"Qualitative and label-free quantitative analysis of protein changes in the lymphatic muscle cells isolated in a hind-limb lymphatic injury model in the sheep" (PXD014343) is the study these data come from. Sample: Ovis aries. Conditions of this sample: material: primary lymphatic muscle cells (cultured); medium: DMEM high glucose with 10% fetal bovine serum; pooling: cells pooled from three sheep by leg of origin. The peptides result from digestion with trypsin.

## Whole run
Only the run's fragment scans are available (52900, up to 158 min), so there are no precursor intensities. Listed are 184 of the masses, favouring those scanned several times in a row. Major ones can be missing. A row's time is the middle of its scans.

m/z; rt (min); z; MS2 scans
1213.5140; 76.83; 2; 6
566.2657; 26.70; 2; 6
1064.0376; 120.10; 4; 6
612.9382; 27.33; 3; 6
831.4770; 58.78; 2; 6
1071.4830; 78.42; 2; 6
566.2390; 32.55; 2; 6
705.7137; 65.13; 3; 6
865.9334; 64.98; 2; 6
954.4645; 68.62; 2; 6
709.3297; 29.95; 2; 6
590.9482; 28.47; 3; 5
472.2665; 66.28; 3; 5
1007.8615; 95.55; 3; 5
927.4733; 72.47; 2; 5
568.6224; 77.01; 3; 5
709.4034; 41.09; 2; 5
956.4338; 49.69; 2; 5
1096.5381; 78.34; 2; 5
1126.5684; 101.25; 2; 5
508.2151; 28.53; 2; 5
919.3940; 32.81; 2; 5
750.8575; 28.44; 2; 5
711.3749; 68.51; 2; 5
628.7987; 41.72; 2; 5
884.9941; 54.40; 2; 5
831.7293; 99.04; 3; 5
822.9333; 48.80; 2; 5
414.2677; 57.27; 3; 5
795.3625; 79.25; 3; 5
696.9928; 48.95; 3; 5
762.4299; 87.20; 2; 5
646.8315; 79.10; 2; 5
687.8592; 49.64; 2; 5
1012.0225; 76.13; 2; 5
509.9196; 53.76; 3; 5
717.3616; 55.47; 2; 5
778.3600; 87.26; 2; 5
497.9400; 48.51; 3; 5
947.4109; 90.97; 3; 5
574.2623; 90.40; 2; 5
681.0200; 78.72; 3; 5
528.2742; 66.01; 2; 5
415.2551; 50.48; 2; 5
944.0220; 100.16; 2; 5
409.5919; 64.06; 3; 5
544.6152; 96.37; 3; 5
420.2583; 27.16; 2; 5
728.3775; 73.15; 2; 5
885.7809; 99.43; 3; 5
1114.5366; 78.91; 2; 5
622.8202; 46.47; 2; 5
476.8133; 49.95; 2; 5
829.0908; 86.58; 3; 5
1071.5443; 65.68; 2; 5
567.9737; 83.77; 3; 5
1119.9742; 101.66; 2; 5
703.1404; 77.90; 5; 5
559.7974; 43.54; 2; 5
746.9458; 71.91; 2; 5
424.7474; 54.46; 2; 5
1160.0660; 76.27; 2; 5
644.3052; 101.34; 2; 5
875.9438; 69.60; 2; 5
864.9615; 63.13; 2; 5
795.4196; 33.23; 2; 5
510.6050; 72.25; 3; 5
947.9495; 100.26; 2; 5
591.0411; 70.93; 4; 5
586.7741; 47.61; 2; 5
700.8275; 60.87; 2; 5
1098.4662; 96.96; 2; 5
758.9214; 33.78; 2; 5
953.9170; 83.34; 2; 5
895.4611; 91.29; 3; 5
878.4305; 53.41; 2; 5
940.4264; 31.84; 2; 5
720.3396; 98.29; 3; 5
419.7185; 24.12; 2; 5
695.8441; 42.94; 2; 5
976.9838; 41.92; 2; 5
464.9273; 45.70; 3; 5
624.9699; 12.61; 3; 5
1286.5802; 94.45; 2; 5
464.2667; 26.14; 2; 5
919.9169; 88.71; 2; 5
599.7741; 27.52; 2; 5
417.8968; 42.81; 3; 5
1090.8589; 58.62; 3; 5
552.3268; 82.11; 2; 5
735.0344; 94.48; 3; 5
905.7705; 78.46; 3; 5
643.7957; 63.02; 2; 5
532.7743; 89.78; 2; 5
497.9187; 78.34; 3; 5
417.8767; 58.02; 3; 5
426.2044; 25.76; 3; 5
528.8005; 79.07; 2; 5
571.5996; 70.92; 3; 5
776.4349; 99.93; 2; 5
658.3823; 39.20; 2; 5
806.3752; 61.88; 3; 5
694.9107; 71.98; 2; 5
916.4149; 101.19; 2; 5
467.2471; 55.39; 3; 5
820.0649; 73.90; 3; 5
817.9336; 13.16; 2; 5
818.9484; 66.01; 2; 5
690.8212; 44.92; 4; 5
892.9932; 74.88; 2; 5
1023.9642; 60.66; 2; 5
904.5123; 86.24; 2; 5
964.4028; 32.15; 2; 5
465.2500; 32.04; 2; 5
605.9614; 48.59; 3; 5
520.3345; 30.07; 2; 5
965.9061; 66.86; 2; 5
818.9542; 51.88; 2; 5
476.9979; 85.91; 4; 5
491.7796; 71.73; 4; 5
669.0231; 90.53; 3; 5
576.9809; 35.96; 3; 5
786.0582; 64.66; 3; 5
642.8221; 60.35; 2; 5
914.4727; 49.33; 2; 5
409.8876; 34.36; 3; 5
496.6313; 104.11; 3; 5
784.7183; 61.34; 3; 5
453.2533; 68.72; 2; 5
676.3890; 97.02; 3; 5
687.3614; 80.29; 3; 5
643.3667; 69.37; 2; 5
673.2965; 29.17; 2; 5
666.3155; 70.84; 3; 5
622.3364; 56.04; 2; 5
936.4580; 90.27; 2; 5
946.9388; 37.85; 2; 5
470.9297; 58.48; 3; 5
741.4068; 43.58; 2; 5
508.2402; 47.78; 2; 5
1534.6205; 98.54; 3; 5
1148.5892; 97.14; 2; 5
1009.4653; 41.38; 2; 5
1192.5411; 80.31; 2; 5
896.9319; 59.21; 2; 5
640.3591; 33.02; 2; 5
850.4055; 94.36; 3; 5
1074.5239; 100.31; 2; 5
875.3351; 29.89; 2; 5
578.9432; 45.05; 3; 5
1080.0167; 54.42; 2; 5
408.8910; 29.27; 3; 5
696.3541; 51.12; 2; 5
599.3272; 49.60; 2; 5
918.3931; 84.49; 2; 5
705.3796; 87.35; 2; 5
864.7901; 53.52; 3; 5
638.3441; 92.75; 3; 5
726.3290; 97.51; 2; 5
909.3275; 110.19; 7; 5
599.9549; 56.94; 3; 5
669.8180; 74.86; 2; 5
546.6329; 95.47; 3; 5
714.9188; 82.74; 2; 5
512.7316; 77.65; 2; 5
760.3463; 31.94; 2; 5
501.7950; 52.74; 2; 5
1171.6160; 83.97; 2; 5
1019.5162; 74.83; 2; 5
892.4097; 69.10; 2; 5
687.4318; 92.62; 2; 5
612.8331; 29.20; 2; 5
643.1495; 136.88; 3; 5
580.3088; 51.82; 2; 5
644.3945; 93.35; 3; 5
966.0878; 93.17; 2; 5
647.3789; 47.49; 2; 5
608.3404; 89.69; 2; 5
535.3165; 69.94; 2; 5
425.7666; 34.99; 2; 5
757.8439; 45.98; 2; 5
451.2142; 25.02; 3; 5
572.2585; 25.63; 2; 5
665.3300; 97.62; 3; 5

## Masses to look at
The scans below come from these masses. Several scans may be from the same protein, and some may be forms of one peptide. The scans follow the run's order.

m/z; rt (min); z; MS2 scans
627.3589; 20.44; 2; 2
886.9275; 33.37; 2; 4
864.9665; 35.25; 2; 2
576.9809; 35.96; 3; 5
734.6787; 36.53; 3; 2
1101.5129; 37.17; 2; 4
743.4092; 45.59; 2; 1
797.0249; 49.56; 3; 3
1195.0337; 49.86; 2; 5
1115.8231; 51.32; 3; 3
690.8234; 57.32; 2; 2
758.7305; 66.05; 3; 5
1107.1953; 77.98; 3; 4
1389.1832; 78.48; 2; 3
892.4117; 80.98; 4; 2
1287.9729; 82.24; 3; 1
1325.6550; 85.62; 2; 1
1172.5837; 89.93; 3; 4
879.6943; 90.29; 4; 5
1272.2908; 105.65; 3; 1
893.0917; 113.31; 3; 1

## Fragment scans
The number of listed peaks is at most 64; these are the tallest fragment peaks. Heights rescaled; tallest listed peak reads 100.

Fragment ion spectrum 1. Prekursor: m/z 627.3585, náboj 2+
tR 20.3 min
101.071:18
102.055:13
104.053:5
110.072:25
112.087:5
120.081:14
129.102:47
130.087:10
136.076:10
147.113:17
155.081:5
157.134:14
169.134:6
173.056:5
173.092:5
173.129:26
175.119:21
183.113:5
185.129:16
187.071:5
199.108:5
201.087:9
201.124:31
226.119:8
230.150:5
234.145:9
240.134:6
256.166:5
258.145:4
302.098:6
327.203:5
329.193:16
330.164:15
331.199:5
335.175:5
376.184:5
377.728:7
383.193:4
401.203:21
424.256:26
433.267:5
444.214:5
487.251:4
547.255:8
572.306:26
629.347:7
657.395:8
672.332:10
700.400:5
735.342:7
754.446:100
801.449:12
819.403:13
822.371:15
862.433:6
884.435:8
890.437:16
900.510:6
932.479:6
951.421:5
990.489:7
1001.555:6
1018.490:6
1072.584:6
Peak identities: 147.113 [y1]; 234.145 [y2]; 331.199 [y3]; 657.395 [y6]; 754.446 [y7]; 377.728 [y7++]; 201.124 [b2]; 330.164 [b3]; 401.203 [b4]; 129.102 [y1-H2O]; 130.087 [y1-NH3]; 183.113 [b2-H2O]; 383.193 [b4-H2O]; 173.129 [a2]; 327.203 [internal PTK]; 424.256 [internal PPTK]; 102.055 [E immonium]
Candidates, best first:
- SLEAVPPTKPSK | 99%
Protein: Filamin A (FLNA, A0AC11E040)

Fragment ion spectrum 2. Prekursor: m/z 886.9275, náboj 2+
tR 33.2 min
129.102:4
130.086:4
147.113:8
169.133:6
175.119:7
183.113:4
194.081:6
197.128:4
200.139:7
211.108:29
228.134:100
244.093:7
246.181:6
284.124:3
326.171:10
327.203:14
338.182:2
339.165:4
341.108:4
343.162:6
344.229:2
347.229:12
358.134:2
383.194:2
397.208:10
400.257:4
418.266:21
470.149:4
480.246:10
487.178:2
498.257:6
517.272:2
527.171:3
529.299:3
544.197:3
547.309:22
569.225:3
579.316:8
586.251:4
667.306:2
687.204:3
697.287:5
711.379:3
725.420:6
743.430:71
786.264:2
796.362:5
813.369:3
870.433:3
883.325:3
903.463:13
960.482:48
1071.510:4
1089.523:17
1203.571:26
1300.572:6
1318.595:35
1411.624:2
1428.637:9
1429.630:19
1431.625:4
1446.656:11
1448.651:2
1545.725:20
Peak identities: 147.113 [y1]; 246.181 [y2]; 347.229 [y3]; 418.266 [y4]; 547.309 [y5]; 743.430 [y7]; 903.463 [y8]; 960.482 [y9]; 1089.523 [y10]; 1203.571 [y11]; 1318.595 [y12]; 1446.656 [y13]; 1545.725 [y14]; 228.134 [b2]; 327.203 [b3]; 813.369 [b7]; 129.102 [y1-H2O]; 130.086 [y1-NH3]; 400.257 [y4-H2O]; 529.299 [y5-H2O]; 725.420 [y7-H2O]; 1071.510 [y10-H2O]; 1428.637 [y13-H2O]; 1429.630 [y13-NH3]; 211.108 [b2-NH3]; 667.306 [b6-NH3]; 200.139 [a2]; 169.133 [internal PV-CO]; 197.128 [internal PV]; 244.093 [internal QD]; 326.171 [internal PVE]; 343.162 [internal VQD]; 358.134 [internal QDN]; 397.208 [internal PVEA]; 487.178 [internal QDNE]; 498.257 [internal PVEAT]
Candidates, best first:
- VQVQDNEGC[+57.0215]PVEATVK | 99%
Protein: Filamin A (FLNA, A0AC11E040)

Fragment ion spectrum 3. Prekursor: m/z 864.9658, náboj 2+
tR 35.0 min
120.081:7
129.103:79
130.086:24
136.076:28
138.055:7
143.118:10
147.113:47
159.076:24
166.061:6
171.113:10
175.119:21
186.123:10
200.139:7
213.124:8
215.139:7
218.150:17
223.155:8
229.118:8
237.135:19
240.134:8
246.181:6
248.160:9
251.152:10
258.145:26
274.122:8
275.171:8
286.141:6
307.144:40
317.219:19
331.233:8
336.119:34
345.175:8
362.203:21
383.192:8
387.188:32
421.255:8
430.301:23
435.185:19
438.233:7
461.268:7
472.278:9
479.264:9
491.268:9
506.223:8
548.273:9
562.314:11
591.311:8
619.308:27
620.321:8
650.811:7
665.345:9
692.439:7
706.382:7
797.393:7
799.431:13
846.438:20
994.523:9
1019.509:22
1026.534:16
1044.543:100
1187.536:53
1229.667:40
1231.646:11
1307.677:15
Peak identities: 147.113 [y1]; 248.160 [y2]; 362.203 [y3]; 461.268 [y4]; 562.314 [y5]; 846.438 [y7]; 1044.543 [y9]; 1229.667 [y11]; 159.076 [b2]; 258.145 [b3]; 387.188 [b4]; 129.103 [y1-H2O]; 130.086 [y1-NH3]; 345.175 [y3-NH3]; 1026.534 [y9-H2O]; 240.134 [b3-H2O]; 286.141 [internal GVE]; 120.081 [F immonium]
Candidates, best first:
- TGVELGKPTHFTVNTK | 99%
Protein: Filamin A (FLNA, A0AC11E040)

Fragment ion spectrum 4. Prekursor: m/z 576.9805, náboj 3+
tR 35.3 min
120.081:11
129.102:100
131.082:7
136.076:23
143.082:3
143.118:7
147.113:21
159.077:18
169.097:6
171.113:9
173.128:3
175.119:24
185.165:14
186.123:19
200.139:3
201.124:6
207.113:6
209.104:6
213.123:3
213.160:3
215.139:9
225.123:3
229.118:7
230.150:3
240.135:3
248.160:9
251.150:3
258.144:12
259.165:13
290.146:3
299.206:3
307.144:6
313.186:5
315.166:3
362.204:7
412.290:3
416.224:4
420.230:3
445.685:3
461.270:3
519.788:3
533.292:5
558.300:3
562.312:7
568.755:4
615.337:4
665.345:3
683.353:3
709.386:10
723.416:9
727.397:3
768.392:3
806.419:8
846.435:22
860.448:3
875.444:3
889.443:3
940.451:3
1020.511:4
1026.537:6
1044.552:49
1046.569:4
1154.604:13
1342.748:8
The same neutral mass as scan 3, at another charge and at about the same time. Shared peaks include that scan's b3, y1, y2, y3, y4, y5, y7 and y9.
Peak identities: 147.113 [y1]; 248.160 [y2]; 362.204 [y3]; 461.270 [y4]; 562.312 [y5]; 709.386 [y6]; 846.435 [y7]; 1044.552 [y9]; 615.337 [y11++]; 1342.748 [y12]; 159.077 [b2]; 258.144 [b3]; 129.102 [y1-H2O]; 1026.537 [y9-H2O]; 727.397 [y13-H2O++]; 240.135 [b3-H2O]; 131.082 [a2]; 230.150 [a3]; 299.206 [internal LGK]; 315.166 [internal TVN]; 683.353 [internal PTHFTV]; 120.081 [F immonium]
Candidates, best first:
- TGVELGKPTHFTVNTK | 99%
Protein: Filamin A (FLNA, A0AC11E040)

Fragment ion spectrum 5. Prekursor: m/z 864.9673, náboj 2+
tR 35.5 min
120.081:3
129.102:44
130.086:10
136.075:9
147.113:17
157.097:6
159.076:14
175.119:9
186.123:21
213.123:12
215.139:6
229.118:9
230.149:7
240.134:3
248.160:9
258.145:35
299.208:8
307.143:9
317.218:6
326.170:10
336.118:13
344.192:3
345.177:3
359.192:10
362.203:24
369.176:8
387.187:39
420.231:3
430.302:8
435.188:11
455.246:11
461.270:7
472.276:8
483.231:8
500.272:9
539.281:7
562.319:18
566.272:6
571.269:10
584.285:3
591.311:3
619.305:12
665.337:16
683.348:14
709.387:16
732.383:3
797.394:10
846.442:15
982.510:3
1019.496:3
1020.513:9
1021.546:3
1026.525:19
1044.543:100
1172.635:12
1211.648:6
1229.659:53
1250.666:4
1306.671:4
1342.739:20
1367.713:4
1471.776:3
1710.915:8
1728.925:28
Same neutral mass as scan 4, in a different charge state and at about the same time. The peaks in common include scan 4's y2, y3, y4, y5, y6, y7, y9 and y12.
Peak identities: 147.113 [y1]; 248.160 [y2]; 362.203 [y3]; 461.270 [y4]; 562.319 [y5]; 709.387 [y6]; 846.442 [y7]; 1044.543 [y9]; 1172.635 [y10]; 1229.659 [y11]; 1342.739 [y12]; 1471.776 [y13]; 159.076 [b2]; 258.145 [b3]; 387.187 [b4]; 500.272 [b5]; 1367.713 [b13]; 129.102 [y1-H2O]; 130.086 [y1-NH3]; 344.192 [y3-H2O]; 345.177 [y3-NH3]; 1026.525 [y9-H2O]; 1211.648 [y11-H2O]; 240.134 [b3-H2O]; 369.176 [b4-H2O]; 539.281 [b6-H2O]; 1250.666 [b12-H2O]; 732.383 [b14-H2O++]; 230.149 [a3]; 359.192 [a4]; 472.276 [a5]; 1728.925 [parent]; 157.097 [internal GV]; 186.123 [internal GK]; 229.118 [internal VE]; 299.208 [internal LGK]; 483.231 [internal PTHF]; 584.285 [internal PTHFT]; 683.348 [internal PTHFTV]; 120.081 [F immonium]
Candidates, best first:
- TGVELGKPTHFTVNTK | 99%
Protein: Filamin A (FLNA, A0AC11E040)

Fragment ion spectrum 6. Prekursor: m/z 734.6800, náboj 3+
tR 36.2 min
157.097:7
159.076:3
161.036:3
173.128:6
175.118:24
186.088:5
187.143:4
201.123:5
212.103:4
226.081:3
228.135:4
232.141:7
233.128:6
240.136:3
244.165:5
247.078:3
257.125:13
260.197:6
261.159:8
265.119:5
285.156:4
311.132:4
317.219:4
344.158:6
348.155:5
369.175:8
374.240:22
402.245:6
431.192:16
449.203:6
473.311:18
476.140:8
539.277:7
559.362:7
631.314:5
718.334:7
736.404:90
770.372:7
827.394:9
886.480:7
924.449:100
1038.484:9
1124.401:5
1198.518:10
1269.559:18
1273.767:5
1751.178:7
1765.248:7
Peak identities: 175.118 [y1]; 232.141 [y2]; 402.245 [y4]; 770.372 [y7]; 827.394 [y8]; 924.449 [y9]; 1038.484 [y10]; 1198.518 [y11]; 1269.559 [y12]; 348.155 [b3]; 449.203 [b4]; 431.192 [b4-H2O]; 631.314 [b6-H2O]; 157.097 [a2]; 173.128 [internal TV-CO]; 186.088 [internal GQ]; 201.123 [internal TV]; 212.103 [internal NP]; 228.135 [internal AVG]; 257.125 [internal GQA]; 265.119 [internal YT]; 285.156 [internal VGQ]
Candidates, best first:
- SPYTVTVGQAC[+57.0215]NPGAC[+57.0215]HAVGR | 99%
Protein: Filamin A (FLNA, A0AC11E040)

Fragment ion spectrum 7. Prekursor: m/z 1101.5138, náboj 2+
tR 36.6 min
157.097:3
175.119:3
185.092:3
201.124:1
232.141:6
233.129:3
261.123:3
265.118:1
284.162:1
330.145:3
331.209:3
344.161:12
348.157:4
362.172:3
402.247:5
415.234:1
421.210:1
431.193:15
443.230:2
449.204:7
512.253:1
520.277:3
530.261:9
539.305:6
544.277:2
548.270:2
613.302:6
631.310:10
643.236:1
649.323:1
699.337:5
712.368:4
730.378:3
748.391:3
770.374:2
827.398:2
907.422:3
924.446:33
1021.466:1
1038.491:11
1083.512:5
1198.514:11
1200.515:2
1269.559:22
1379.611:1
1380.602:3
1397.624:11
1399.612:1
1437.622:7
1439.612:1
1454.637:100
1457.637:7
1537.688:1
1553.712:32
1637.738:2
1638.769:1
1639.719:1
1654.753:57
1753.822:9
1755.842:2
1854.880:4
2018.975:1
Same neutral mass as scan 6, in a different charge state and at about the same time. Recurring here: scan 6's y2, y4, y7, y8, y9, y10, y11 and y12.
Peak identities: 175.119 [y1]; 232.141 [y2]; 331.209 [y3]; 402.247 [y4]; 539.305 [y5]; 699.337 [y6]; 770.374 [y7]; 827.398 [y8]; 924.446 [y9]; 1038.491 [y10]; 1198.514 [y11]; 1269.559 [y12]; 1397.624 [y13]; 1454.637 [y14]; 1553.712 [y15]; 1654.753 [y16]; 1753.822 [y17]; 1854.880 [y18]; 185.092 [b2]; 348.157 [b3]; 449.204 [b4]; 548.270 [b5]; 649.323 [b6]; 748.391 [b7]; 907.422 [y9-NH3]; 1021.466 [y10-NH3]; 1380.602 [y13-NH3]; 1437.622 [y14-NH3]; 1637.738 [y16-NH3]; 330.145 [b3-H2O]; 431.193 [b4-H2O]; 530.261 [b5-H2O]; 631.310 [b6-H2O]; 730.378 [b7-H2O]; 157.097 [a2]; 421.210 [a4]; 520.277 [a5]; 201.124 [internal TV]; 233.129 [internal PY-CO]; 261.123 [internal PY]; 265.118 [internal YT]; 344.161 [internal PYT-H2O]; 362.172 [internal PYT]
Candidates, best first:
- SPYTVTVGQAC[+57.0215]NPGAC[+57.0215]HAVGR | 99%
Protein: Filamin A (FLNA, A0AC11E040)

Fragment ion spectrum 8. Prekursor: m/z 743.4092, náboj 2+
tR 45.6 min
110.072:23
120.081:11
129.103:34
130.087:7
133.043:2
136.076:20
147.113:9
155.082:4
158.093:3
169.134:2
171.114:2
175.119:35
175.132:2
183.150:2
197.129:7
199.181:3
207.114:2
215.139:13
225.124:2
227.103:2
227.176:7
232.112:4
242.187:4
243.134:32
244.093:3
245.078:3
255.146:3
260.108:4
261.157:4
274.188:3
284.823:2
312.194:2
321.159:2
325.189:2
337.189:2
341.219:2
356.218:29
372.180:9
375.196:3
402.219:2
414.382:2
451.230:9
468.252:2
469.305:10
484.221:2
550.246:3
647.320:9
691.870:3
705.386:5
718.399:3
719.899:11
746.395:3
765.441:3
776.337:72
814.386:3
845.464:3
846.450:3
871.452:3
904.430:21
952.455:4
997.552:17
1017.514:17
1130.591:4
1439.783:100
Peak identities: 175.119 [y1]; 550.246 [y4]; 776.337 [y6]; 904.430 [y7]; 1017.514 [y8]; 1130.591 [y9]; 243.134 [b2]; 356.218 [b3]; 469.305 [b4]; 158.093 [y1-NH3]; 225.124 [b2-H2O]; 215.139 [a2]; 133.043 [C(cam) immonium]
Candidates, best first:
- IELLLKPESQC[+57.0215]R | 99%
Protein: Bifunctional phosphoribosylaminoimidazole carboxylase/phosphoribosylaminoimidazole succinocarboxamide synthetase (JEQ12_017431, A0A836A221)

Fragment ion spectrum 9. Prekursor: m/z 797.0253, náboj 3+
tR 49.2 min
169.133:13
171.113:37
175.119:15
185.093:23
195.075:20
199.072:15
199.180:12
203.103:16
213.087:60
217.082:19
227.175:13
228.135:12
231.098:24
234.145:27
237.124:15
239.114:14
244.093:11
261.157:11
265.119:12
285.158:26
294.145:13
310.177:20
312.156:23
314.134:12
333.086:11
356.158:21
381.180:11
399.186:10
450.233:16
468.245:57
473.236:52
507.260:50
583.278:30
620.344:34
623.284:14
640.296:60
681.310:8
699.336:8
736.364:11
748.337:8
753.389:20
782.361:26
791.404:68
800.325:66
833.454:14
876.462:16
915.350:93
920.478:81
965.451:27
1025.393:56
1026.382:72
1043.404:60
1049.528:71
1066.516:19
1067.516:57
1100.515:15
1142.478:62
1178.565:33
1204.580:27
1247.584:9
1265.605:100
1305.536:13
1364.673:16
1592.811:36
Peak identities: 310.177 [y2]; 468.245 [y4]; 583.278 [y5]; 800.325 [y7]; 915.350 [y8]; 1043.404 [y9]; 1142.478 [y10]; 1305.536 [y11]; 171.113 [b2]; 285.158 [b3]; 640.296 [b7]; 753.389 [b8]; 1247.584 [b12]; 450.233 [y4-H2O]; 1025.393 [y9-H2O]; 1026.382 [y9-NH3]; 623.284 [b7-NH3]; 736.364 [b8-NH3]; 1066.516 [b11-H2O]; 185.093 [internal PS]; 228.135 [internal NL]; 237.124 [internal TY-CO]; 244.093 [internal QD]; 265.119 [internal TY]; 333.086 [internal DC[+57.0215]G]; 356.158 [internal NPSG]
Candidates, best first:
- VANPSGNLTETYVQDC[+57.0215]GDGTYK | 99%
Protein: Filamin A (FLNA, A0AC11E040)
Probable second peptide in the scan: ETVSEESNVLC[+57.0215]LSK (2+, m/z 797.88): 231.098 [b2]; 234.145 [y2]; 507.260 [y4]; 620.344 [y5]; 833.454 [y7]; 1049.528 [y9]; 1178.565 [y10]; 1265.605 [y11]; 1364.673 [y12]

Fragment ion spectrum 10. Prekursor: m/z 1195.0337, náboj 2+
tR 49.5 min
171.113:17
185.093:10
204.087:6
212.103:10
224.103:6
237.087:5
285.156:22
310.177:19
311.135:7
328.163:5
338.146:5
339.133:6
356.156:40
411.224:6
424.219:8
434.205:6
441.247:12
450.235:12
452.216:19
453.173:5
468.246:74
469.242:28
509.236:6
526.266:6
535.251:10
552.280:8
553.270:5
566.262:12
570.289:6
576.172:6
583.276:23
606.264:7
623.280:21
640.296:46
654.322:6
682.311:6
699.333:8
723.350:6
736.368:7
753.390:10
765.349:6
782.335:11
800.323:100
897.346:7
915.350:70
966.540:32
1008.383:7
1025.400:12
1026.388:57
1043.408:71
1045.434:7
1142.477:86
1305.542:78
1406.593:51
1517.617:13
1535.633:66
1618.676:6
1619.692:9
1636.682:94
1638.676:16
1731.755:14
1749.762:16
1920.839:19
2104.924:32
The same neutral mass as scan 9, in a different charge state and at about the same time. The peaks in common include scan 9's y2, y4, y5, y7, y8, y9, y10 and y11.
Peak identities: 310.177 [y2]; 411.224 [y3]; 468.246 [y4]; 583.276 [y5]; 800.323 [y7]; 915.350 [y8]; 1043.408 [y9]; 1142.477 [y10]; 1305.542 [y11]; 1406.593 [y12]; 1535.633 [y13]; 1636.682 [y14]; 1920.839 [y17]; 2104.924 [y19]; 171.113 [b2]; 285.156 [b3]; 469.242 [b5]; 526.266 [b6]; 753.390 [b8]; 1749.762 [b16]; 450.235 [y4-H2O]; 897.346 [y8-H2O]; 1025.400 [y9-H2O]; 1026.388 [y9-NH3]; 1517.617 [y13-H2O]; 1618.676 [y14-H2O]; 452.216 [b5-NH3]; 509.236 [b6-NH3]; 623.280 [b7-NH3]; 736.368 [b8-NH3]; 1731.755 [b16-H2O]; 441.247 [a5]; 185.093 [internal PS]; 212.103 [internal NP]; 356.156 [internal NPSG]; 570.289 [internal PSGNLT]; 1619.692 [y14-H2O isotope]
Candidates, best first:
- VANPSGNLTETYVQDC[+57.0215]GDGTYK | 99%
Protein: Filamin A (FLNA, A0AC11E040)

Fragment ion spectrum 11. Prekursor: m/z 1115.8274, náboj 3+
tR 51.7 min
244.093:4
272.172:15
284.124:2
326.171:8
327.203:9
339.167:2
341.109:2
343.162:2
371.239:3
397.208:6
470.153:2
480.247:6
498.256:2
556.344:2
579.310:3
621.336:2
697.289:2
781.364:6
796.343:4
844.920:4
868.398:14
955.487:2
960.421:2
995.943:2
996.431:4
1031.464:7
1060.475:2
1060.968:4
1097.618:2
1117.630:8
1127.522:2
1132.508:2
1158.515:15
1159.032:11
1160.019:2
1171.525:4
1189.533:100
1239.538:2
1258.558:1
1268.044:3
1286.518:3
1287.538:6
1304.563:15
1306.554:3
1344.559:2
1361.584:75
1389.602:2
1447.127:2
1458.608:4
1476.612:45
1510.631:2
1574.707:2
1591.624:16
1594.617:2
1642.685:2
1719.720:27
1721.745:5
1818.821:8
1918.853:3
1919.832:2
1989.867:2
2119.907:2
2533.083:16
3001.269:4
Peak identities: 272.172 [y2]; 371.239 [y3]; 621.336 [y5]; 781.364 [y6]; 868.398 [y7]; 1031.464 [y8]; 1132.508 [y9]; 1189.533 [y10]; 1304.563 [y11]; 1361.584 [y12]; 1918.853 [y17]; 327.203 [b3]; 1171.525 [y10-H2O]; 1287.538 [y11-NH3]; 1344.559 [y12-NH3]; 1458.608 [y13-NH3]; 3001.269 [y27-NH3]; 796.343 [b7-NH3]; 1510.631 [b14-NH3]; 244.093 [internal QD]; 326.171 [internal PVE]; 343.162 [internal VQD]; 397.208 [internal PVEA]; 498.256 [internal PVEAT]
Candidates, best first:
- VQVQDNEGC[+57.0215]PVEATVKDNGN[+0.9840]GTYSC[+57.0215]SYVPR picked at isotope +1 | 90%
Protein: Filamin A (FLNA, A0AC11E040)

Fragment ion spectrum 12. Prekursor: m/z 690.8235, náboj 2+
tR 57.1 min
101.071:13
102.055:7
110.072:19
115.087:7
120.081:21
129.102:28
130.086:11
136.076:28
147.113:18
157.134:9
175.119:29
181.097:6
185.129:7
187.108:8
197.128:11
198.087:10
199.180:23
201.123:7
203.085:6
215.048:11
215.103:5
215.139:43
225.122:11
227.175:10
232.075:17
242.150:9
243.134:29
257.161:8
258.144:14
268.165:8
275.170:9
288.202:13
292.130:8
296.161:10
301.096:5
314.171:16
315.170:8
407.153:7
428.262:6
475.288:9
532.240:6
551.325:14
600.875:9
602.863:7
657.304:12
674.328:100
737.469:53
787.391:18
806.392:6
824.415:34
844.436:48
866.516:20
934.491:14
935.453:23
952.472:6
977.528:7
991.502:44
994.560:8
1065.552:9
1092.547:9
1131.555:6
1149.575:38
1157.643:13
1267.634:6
Peak identities: 175.119 [y1]; 288.202 [y2]; 674.328 [y5]; 844.436 [y7]; 991.502 [y8]; 1092.547 [y9]; 1149.575 [y10]; 232.075 [b2]; 657.304 [y5-NH3]; 1131.555 [y10-H2O]; 268.165 [internal GIP]; 102.055 [E immonium]; 120.081 [F immonium]
Candidates, best first:
- AC[+57.0215]GTFGIPC[+57.0215]ELR | 99%
Protein: Bifunctional phosphoribosylaminoimidazole carboxylase/phosphoribosylaminoimidazole succinocarboxamide synthetase (JEQ12_017431, A0A836A221)
Probable second peptide in the scan: ELALQSFDTVQK (2+, m/z 689.86): 147.113 [y1]; 243.134 [b2]; 275.170 [y2]; 314.171 [b3]; 475.288 [y4]; 824.415 [y7]; 952.472 [y8]; 1065.552 [y9]

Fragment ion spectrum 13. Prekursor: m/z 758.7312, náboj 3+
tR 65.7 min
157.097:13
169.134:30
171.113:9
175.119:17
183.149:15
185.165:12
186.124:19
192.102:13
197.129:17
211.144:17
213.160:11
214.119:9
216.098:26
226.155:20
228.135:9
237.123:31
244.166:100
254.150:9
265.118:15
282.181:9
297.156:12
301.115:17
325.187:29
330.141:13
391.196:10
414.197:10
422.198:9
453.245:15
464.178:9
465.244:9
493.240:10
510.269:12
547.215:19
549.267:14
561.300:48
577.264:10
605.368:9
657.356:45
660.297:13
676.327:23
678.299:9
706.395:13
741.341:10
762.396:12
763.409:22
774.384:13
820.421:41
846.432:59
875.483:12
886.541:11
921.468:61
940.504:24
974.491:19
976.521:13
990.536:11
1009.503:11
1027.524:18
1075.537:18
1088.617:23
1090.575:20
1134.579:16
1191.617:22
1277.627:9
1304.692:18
Peak identities: 244.166 [y2]; 657.356 [y7]; 820.421 [y8]; 921.468 [y9]; 1134.579 [y11]; 1304.692 [y13]; 265.118 [b2]; 774.384 [b7]; 1027.524 [b10]; 226.155 [y2-H2O]; 1009.503 [b10-H2O]; 237.123 [a2]; 254.150 [internal GPV]; 282.181 [internal AIP]; 301.115 [internal GGDA]; 325.187 [internal PVQ]; 453.245 [internal PVQQ]; 510.269 [internal PVQQG]
Candidates, best first:
- YTPVQQGPVGINVTYGGDAIPK | 90%
Protein: Filamin A (FLNA, A0AC11E040)

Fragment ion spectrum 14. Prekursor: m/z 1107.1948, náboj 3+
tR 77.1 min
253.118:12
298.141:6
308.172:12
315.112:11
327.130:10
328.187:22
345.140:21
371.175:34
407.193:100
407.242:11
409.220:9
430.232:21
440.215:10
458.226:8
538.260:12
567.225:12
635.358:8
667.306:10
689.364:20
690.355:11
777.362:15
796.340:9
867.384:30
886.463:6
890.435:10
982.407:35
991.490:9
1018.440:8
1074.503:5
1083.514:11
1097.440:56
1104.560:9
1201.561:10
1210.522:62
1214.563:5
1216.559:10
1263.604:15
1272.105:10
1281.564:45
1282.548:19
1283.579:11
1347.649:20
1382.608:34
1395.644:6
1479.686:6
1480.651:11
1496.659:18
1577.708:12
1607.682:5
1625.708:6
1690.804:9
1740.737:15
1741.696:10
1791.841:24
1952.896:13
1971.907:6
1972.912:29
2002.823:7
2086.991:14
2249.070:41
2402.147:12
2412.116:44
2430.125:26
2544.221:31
Peak identities: 253.118 [y2]; 407.193 [y4]; 567.225 [y5]; 777.362 [y7]; 890.435 [y8]; 1972.912 [y18]; 345.140 [b4]; 458.226 [b5]; 991.490 [b10]; 1104.560 [b11]; 1347.649 [b13]; 1083.514 [b21++]; 2430.125 [b23]; 1272.105 [b24++]; 1479.686 [y27-NH3++]; 327.130 [b4-H2O]; 440.215 [b5-H2O]; 1018.440 [b20-NH3++]; 1074.503 [b21-H2O++]; 2249.070 [b22-H2O]; 2412.116 [b23-H2O]; 1263.604 [b24-NH3++]; 430.232 [a5]; 2402.147 [a23]; 298.141 [internal PAE]; 315.112 [internal C[+57.0215]PG]; 371.175 [internal PLC[+57.0215]]
Candidates, best first:
- SEAGLPAEVHIQDHGDGTHTITYIPLC[+57.0215]PGAY | 90%
Protein: Filamin A (FLNA, A0AC11E040)

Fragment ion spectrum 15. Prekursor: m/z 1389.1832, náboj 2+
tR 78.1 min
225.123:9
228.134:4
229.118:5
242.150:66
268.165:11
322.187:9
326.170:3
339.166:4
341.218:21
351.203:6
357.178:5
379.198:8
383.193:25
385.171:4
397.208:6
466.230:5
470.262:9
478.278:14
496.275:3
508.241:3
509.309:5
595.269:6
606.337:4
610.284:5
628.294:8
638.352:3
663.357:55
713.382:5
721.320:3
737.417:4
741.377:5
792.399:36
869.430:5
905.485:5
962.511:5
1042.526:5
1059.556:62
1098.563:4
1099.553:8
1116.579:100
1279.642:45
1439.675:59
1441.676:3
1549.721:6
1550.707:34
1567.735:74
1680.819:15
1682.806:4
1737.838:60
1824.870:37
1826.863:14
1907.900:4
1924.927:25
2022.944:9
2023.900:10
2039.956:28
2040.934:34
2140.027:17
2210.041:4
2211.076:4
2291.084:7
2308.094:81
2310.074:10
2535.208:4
Peak identities: 322.187 [y2]; 478.278 [y4]; 606.337 [y5]; 663.357 [y6]; 792.399 [y7]; 905.485 [y8]; 962.511 [y9]; 1059.556 [y10]; 1116.579 [y11]; 1279.642 [y12]; 1439.675 [y13]; 1567.735 [y14]; 1680.819 [y15]; 1737.838 [y16]; 869.430 [y16++]; 1824.870 [y17]; 2040.934 [y19]; 2140.027 [y20]; 2308.094 [y22]; 242.150 [b2]; 341.218 [b3]; 470.262 [b4]; 638.352 [b6]; 737.417 [b7]; 1042.526 [y10-NH3]; 1098.563 [y11-H2O]; 1099.553 [y11-NH3]; 1549.721 [y14-H2O]; 1550.707 [y14-NH3]; 1907.900 [y18-H2O]; 2022.944 [y19-H2O]; 2291.084 [y22-NH3]; 225.123 [b2-NH3]; 228.134 [internal QV]; 229.118 [internal VE]; 268.165 [internal PAV]; 326.170 [internal VEP]; 339.166 [internal QVE-H2O]; 357.178 [internal QVE]; 383.193 [internal PAVD]; 397.208 [internal VEPA]
Candidates, best first:
- LQVEPAVDTSGIQC[+57.0215]YGPGIEGQGVFR | 99%
Protein: Filamin A (FLNA, A0AC11E040)

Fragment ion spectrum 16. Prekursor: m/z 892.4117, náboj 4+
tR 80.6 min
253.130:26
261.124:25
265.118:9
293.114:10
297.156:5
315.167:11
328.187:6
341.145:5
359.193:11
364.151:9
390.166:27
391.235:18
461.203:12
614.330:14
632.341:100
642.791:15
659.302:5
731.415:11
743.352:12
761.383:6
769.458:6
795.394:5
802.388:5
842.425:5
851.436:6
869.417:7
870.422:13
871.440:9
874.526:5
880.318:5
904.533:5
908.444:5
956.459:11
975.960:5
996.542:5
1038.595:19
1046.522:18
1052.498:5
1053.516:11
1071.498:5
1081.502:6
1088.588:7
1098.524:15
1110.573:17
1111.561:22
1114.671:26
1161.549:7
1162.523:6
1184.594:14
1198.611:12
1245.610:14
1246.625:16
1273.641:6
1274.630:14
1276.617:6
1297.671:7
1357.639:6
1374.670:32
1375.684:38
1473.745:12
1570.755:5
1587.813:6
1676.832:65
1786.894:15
Peak identities: 391.235 [y3]; 632.341 [y6]; 731.415 [y7]; 996.542 [y9]; 1110.573 [y11]; 1273.641 [y12]; 1374.670 [y13]; 1473.745 [y14]; 1587.813 [y15]; 614.330 [y6-H2O]; 842.425 [y8-NH3]; 1357.639 [y13-NH3]; 1570.755 [y15-NH3]; 1046.522 [y20-NH3++]; 1276.617 [y24-NH3++]; 880.318 [b8-H2O]; 297.156 [internal SLN-H2O]; 315.167 [internal SLN]; 364.151 [internal YEA]; 390.166 [internal PYE]; 461.203 [internal PYEA]; 1375.684 [y13 isotope]
Candidates, best first:
- DGSC[+57.0215]SVEYVPYEAGTYSLNVTYGGHQVPGSPFK picked at isotope +1 | 75%
- DGSC[+57.0215]SVEYVPYEAGTYSLN[+0.9840]VTYGGHQVPGSPFK | 10%
Protein: Filamin A (FLNA, A0AC11E040)

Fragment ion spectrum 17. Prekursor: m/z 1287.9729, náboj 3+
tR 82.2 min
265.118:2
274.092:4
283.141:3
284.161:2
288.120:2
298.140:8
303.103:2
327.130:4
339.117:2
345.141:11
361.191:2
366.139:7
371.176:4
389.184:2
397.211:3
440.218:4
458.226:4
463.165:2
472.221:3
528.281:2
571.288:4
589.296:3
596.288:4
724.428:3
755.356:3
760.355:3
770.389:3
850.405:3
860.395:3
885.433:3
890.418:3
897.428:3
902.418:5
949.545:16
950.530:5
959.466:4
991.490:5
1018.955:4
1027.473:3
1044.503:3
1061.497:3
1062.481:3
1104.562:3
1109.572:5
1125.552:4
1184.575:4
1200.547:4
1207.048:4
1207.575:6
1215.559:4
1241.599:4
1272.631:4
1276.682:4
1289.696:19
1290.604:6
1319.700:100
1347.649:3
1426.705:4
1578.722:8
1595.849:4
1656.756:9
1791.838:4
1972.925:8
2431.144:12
Compared with scan 14, the neutral mass is about 542.33 Da heavier. Recurring here: that scan's b4, b5, b10, b11 and b13. Moved by the same mass: that scan's y4 to 949.545 (y9 here), y5 to 1109.572 (y10 here), y7 to 1319.700 (y12 here).
Peak identities: 724.428 [y6]; 949.545 [y9]; 1109.572 [y10]; 1319.700 [y12]; 1595.849 [y14]; 288.120 [b3]; 345.141 [b4]; 458.226 [b5]; 755.356 [b8]; 991.490 [b10]; 1104.562 [b11]; 1347.649 [b13]; 1656.756 [b16]; 1215.559 [b23++]; 327.130 [b4-H2O]; 440.218 [b5-H2O]; 1207.048 [b23-NH3++]; 265.118 [internal TY]; 298.140 [internal PAE]; 371.176 [internal PLC[+57.0215]]; 389.184 [internal PGAY]; 397.211 [internal PAEV]; 589.296 [internal PGAYTV]; 596.288 [internal PLC[+57.0215]PGA]
Candidates, best first:
- SEAGLPAEVHIQDHGDGTHTITYIPLC[+57.0215]PGAYTVTIK | 90%
Protein: Filamin A (FLNA, A0AC11E040)

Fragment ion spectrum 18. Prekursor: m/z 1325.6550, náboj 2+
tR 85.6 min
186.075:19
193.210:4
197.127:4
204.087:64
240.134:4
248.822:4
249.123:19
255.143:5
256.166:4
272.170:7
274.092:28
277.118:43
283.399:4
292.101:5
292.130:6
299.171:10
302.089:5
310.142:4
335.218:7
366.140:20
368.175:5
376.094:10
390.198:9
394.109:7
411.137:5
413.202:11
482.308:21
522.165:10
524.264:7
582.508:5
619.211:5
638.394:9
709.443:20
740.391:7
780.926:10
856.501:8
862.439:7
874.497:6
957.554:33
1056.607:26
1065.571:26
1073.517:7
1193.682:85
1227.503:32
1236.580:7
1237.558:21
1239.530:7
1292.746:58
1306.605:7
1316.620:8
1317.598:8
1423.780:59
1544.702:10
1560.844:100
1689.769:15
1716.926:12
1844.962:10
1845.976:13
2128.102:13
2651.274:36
Peak identities: 272.170 [y2]; 482.308 [y4]; 638.394 [y6]; 709.443 [y7]; 856.501 [y8]; 957.554 [y9]; 1056.607 [y10]; 1193.682 [y11]; 1292.746 [y12]; 1423.780 [y13]; 1560.844 [y14]; 780.926 [y14++]; 1716.926 [y16]; 1845.976 [y17]; 394.109 [b3]; 522.165 [b4]; 619.211 [b5]; 1227.503 [b11]; 255.143 [y2-NH3]; 376.094 [b3-H2O]; 1316.620 [parent-H2O++]; 197.127 [internal VP]; 249.123 [internal TF]; 292.130 [internal YQ]; 368.175 [internal VHM]; 413.202 [internal PSVE]
Candidates, best first:
- C[+39.9949]SYQPSVEGVHMVHVTFAGVPIPR | 70%
Protein: Filamin A (FLNA, A0AC11E040), if the peptide is right

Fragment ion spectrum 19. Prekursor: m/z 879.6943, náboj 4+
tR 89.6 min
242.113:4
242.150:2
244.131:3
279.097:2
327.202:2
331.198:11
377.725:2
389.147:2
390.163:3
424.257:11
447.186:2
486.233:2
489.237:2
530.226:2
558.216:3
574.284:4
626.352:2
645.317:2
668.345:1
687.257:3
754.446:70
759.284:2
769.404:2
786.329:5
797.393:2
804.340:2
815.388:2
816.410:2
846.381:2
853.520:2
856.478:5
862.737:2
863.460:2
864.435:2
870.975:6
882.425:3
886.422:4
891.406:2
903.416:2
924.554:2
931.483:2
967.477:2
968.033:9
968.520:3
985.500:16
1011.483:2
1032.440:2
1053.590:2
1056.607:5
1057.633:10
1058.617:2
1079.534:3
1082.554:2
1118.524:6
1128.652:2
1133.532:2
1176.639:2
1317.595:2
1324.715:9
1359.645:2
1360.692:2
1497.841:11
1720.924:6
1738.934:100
Relative to scan 1, this peptide measures about 2262.05 Da heavier. Recurring here: scan 1's y3, y7 and y7++.
Peak identities: 331.198 [y3]; 754.446 [y7]; 377.725 [y7++]; 853.520 [y8]; 924.554 [y9]; 1053.590 [y10]; 1497.841 [y14]; 1738.934 [y17]; 968.033 [y19++]; 804.340 [b7]; 1032.440 [b9]; 1720.924 [y17-H2O]; 558.216 [b5-H2O]; 687.257 [b6-H2O]; 786.329 [b7-H2O]; 242.113 [internal PGS]; 279.097 [internal YD]; 327.202 [internal PTK]; 390.163 [internal PYE]; 424.257 [internal PPTK]; 447.186 [internal EGPY]; 486.233 [internal PGSPF]; 489.237 [internal PYEV]; 574.284 [internal PFSLE]
Candidates, best first:
- EEGPYEVEVTYDGIPVPGSPFSLEAVPPTKPSK | 90%
Protein: Filamin A (FLNA, A0AC11E040)

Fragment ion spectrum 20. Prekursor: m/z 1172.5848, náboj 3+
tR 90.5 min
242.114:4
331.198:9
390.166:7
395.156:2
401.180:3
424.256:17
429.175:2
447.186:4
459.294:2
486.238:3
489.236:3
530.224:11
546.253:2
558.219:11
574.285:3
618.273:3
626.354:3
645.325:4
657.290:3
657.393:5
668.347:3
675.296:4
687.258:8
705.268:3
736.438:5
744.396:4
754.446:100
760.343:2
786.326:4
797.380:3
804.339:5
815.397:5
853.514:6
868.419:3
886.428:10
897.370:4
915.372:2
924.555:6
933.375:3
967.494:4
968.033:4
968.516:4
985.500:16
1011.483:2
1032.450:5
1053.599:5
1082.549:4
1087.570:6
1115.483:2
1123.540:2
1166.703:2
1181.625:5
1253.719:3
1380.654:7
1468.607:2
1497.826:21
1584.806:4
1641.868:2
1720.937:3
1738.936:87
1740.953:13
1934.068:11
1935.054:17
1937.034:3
The same neutral mass as scan 19, in a different charge state. Shared peaks include scan 19's y3, y7, y8, y9, y10, y14, y17 and y19++.
Peak identities: 331.198 [y3]; 459.294 [y4]; 657.393 [y6]; 754.446 [y7]; 853.514 [y8]; 924.555 [y9]; 1053.599 [y10]; 1253.719 [y12]; 1497.826 [y14]; 1641.868 [y16]; 1738.936 [y17]; 1935.054 [y19]; 968.033 [y19++]; 705.268 [b6]; 804.339 [b7]; 933.375 [b8]; 1032.450 [b9]; 1468.607 [b13]; 736.438 [y7-H2O]; 1720.937 [y17-H2O]; 395.156 [b4-H2O]; 558.219 [b5-H2O]; 687.258 [b6-H2O]; 786.326 [b7-H2O]; 915.372 [b8-H2O]; 1115.483 [b10-H2O]; 242.114 [internal PGS]; 390.166 [internal PYE]; 424.256 [internal PPTK]; 447.186 [internal EGPY]; 486.238 [internal PGSPF]; 489.236 [internal PYEV]; 574.285 [internal PFSLE]; 618.273 [internal PYEVE]; 645.325 [internal PFSLEA]
Candidates, best first:
- EEGPYEVEVTYDGIPVPGSPFSLEAVPPTKPSK | 99%
Protein: Filamin A (FLNA, A0AC11E040)

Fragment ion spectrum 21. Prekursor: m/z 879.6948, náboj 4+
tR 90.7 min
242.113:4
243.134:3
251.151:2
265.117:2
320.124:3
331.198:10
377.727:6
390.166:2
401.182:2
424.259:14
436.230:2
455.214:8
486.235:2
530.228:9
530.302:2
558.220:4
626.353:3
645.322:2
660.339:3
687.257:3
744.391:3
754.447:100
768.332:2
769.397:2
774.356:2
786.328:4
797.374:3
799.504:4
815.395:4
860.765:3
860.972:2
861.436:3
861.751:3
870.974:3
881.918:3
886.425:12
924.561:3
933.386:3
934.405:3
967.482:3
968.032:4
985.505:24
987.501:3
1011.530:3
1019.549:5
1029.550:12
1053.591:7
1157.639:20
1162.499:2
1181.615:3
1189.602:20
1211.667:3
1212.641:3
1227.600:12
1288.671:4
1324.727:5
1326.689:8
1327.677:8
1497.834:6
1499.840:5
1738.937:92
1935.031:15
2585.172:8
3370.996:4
Same precursor as scan 19. Recurring here: that scan's y3, y7, y7++, y9, y10, y14, y17 and y19++.
Peak identities: 331.198 [y3]; 754.447 [y7]; 377.727 [y7++]; 924.561 [y9]; 1053.591 [y10]; 1497.834 [y14]; 1738.937 [y17]; 968.032 [y19++]; 933.386 [b8]; 860.972 [y17-H2O++]; 558.220 [b5-H2O]; 687.257 [b6-H2O]; 786.328 [b7-H2O]; 242.113 [internal PGS]; 243.134 [internal LE]; 265.117 [internal TY]; 390.166 [internal PYE]; 424.259 [internal PPTK]; 486.235 [internal PGSPF]; 645.322 [internal PFSLEA]
Candidates, best first:
- EEGPYEVEVTYDGIPVPGSPFSLEAVPPTKPSK | 90%
Protein: Filamin A (FLNA, A0AC11E040)

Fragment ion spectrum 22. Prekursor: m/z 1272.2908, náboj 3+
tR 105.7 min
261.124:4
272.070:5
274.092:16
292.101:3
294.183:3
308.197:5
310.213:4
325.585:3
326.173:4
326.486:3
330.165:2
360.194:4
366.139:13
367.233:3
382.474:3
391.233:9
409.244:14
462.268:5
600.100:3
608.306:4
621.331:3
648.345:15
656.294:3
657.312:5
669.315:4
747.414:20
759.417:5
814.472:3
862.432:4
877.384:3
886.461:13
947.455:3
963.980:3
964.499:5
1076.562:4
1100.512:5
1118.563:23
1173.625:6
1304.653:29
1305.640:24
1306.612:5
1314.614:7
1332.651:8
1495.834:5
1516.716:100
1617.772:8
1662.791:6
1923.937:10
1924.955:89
Peak identities: 462.268 [y4]; 648.345 [y5]; 747.414 [y6]; 862.432 [y7]; 1118.563 [y10]; 1304.653 [y11]; 1516.716 [y13]; 1617.772 [y14]; 1924.955 [y17]; 1332.651 [b14]; 608.306 [b7-H2O]; 1314.614 [b14-H2O]; 261.124 [internal YP]; 308.197 [internal PPL]; 310.213 [internal PVL]; 360.194 [internal YPV]; 367.233 [internal LGPV]; 409.244 [internal PPLT]
Candidates, best first:
- SN[+0.9840]GLGPVLSGNTAYPVISC[+57.0215]PPLTPDWGAQDVWSSLR picked at isotope +2 | 85%
Protein: Bifunctional phosphoribosylaminoimidazole carboxylase/phosphoribosylaminoimidazole succinocarboxamide synthetase (JEQ12_017431, A0A836A221)

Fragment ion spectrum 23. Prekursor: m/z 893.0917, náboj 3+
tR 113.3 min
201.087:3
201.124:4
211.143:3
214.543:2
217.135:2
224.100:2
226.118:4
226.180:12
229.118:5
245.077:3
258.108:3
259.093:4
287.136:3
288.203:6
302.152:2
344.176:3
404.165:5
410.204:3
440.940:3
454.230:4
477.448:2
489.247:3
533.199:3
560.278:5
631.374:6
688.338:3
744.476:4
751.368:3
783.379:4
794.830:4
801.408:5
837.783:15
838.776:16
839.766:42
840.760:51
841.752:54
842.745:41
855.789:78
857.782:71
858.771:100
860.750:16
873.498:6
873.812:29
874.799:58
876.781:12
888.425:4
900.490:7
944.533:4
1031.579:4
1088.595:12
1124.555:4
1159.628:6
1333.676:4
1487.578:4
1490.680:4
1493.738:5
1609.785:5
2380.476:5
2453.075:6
Peak identities: 288.203 [y2]; 631.374 [y5]; 873.498 [y7]; 944.533 [y8]; 1031.579 [y9]; 1088.595 [y10]; 1159.628 [y11]; 1333.676 [y13]; 1493.738 [y14]; 1124.555 [y21++]; 226.118 [b3-H2O]
Candidates, best first:
- ATAGEAGQFHVDC[+57.0215]SSAGSAELTIEIR | 90%
Protein: Filamin A (FLNA, A0AC11E040)

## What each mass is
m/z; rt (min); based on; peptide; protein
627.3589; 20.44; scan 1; SLEAVPPTKPSK; FLNA
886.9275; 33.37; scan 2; VQVQDNEGC[+57.0215]PVEATVK; FLNA
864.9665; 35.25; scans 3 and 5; TGVELGKPTHFTVNTK; FLNA
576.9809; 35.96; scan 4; TGVELGKPTHFTVNTK; FLNA
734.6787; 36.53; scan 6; SPYTVTVGQAC[+57.0215]NPGAC[+57.0215]HAVGR; FLNA
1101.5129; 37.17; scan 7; SPYTVTVGQAC[+57.0215]NPGAC[+57.0215]HAVGR; FLNA
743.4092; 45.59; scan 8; IELLLKPESQC[+57.0215]R; Bifunctional phosphoribosylaminoimidazole carboxylase/phosphoribosylaminoimidazole succinocarboxamide synthetase (A0A836A221)
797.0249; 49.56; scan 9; VANPSGNLTETYVQDC[+57.0215]GDGTYK; FLNA
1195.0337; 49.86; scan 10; VANPSGNLTETYVQDC[+57.0215]GDGTYK; FLNA
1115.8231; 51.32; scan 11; VQVQDNEGC[+57.0215]PVEATVKDNGN[+0.9840]GTYSC[+57.0215]SYVPR picked at isotope +1; FLNA
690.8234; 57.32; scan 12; AC[+57.0215]GTFGIPC[+57.0215]ELR; Bifunctional phosphoribosylaminoimidazole carboxylase/phosphoribosylaminoimidazole succinocarboxamide synthetase (A0A836A221)
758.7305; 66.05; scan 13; YTPVQQGPVGINVTYGGDAIPK; FLNA
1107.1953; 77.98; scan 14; SEAGLPAEVHIQDHGDGTHTITYIPLC[+57.0215]PGAY; FLNA
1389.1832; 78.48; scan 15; LQVEPAVDTSGIQC[+57.0215]YGPGIEGQGVFR; FLNA
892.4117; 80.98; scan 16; DGSC[+57.0215]SVEYVPYEAGTYSLNVTYGGHQVPGSPFK picked at isotope +1 (uncertain); FLNA
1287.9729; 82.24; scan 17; SEAGLPAEVHIQDHGDGTHTITYIPLC[+57.0215]PGAYTVTIK; FLNA
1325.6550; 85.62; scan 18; C[+39.9949]SYQPSVEGVHMVHVTFAGVPIPR (uncertain); FLNA, if the peptide is right
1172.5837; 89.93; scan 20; EEGPYEVEVTYDGIPVPGSPFSLEAVPPTKPSK; FLNA
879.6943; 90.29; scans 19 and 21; EEGPYEVEVTYDGIPVPGSPFSLEAVPPTKPSK; FLNA
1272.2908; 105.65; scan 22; SN[+0.9840]GLGPVLSGNTAYPVISC[+57.0215]PPLTPDWGAQDVWSSLR picked at isotope +2; Bifunctional phosphoribosylaminoimidazole carboxylase/phosphoribosylaminoimidazole succinocarboxamide synthetase (A0A836A221)
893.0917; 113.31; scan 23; ATAGEAGQFHVDC[+57.0215]SSAGSAELTIEIR; FLNA

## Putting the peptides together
- Scans 1, 2, 3, 4, 5, 6, 7, 9, 10, 11, 13, 14, 15, 16, 17, 19, 20, 21 and 23: 13 peptides of Filamin A (FLNA, A0AC11E040). These scans cover residues 528-548, 769-798, 945-960, 997-1018, 1097-1129, 1233-1294, 1307-1332, 1357-1378 and 1467-1499 of its 2707 residues. Scan 18 may belong here too.
- Scans 8, 12 and 22: 3 peptides of Bifunctional phosphoribosylaminoimidazole carboxylase/phosphoribosylaminoimidazole succinocarboxamide synthetase (JEQ12_017431, A0A836A221). These scans cover residues 256-267, 287-298 and 332-367 of its 1154 residues.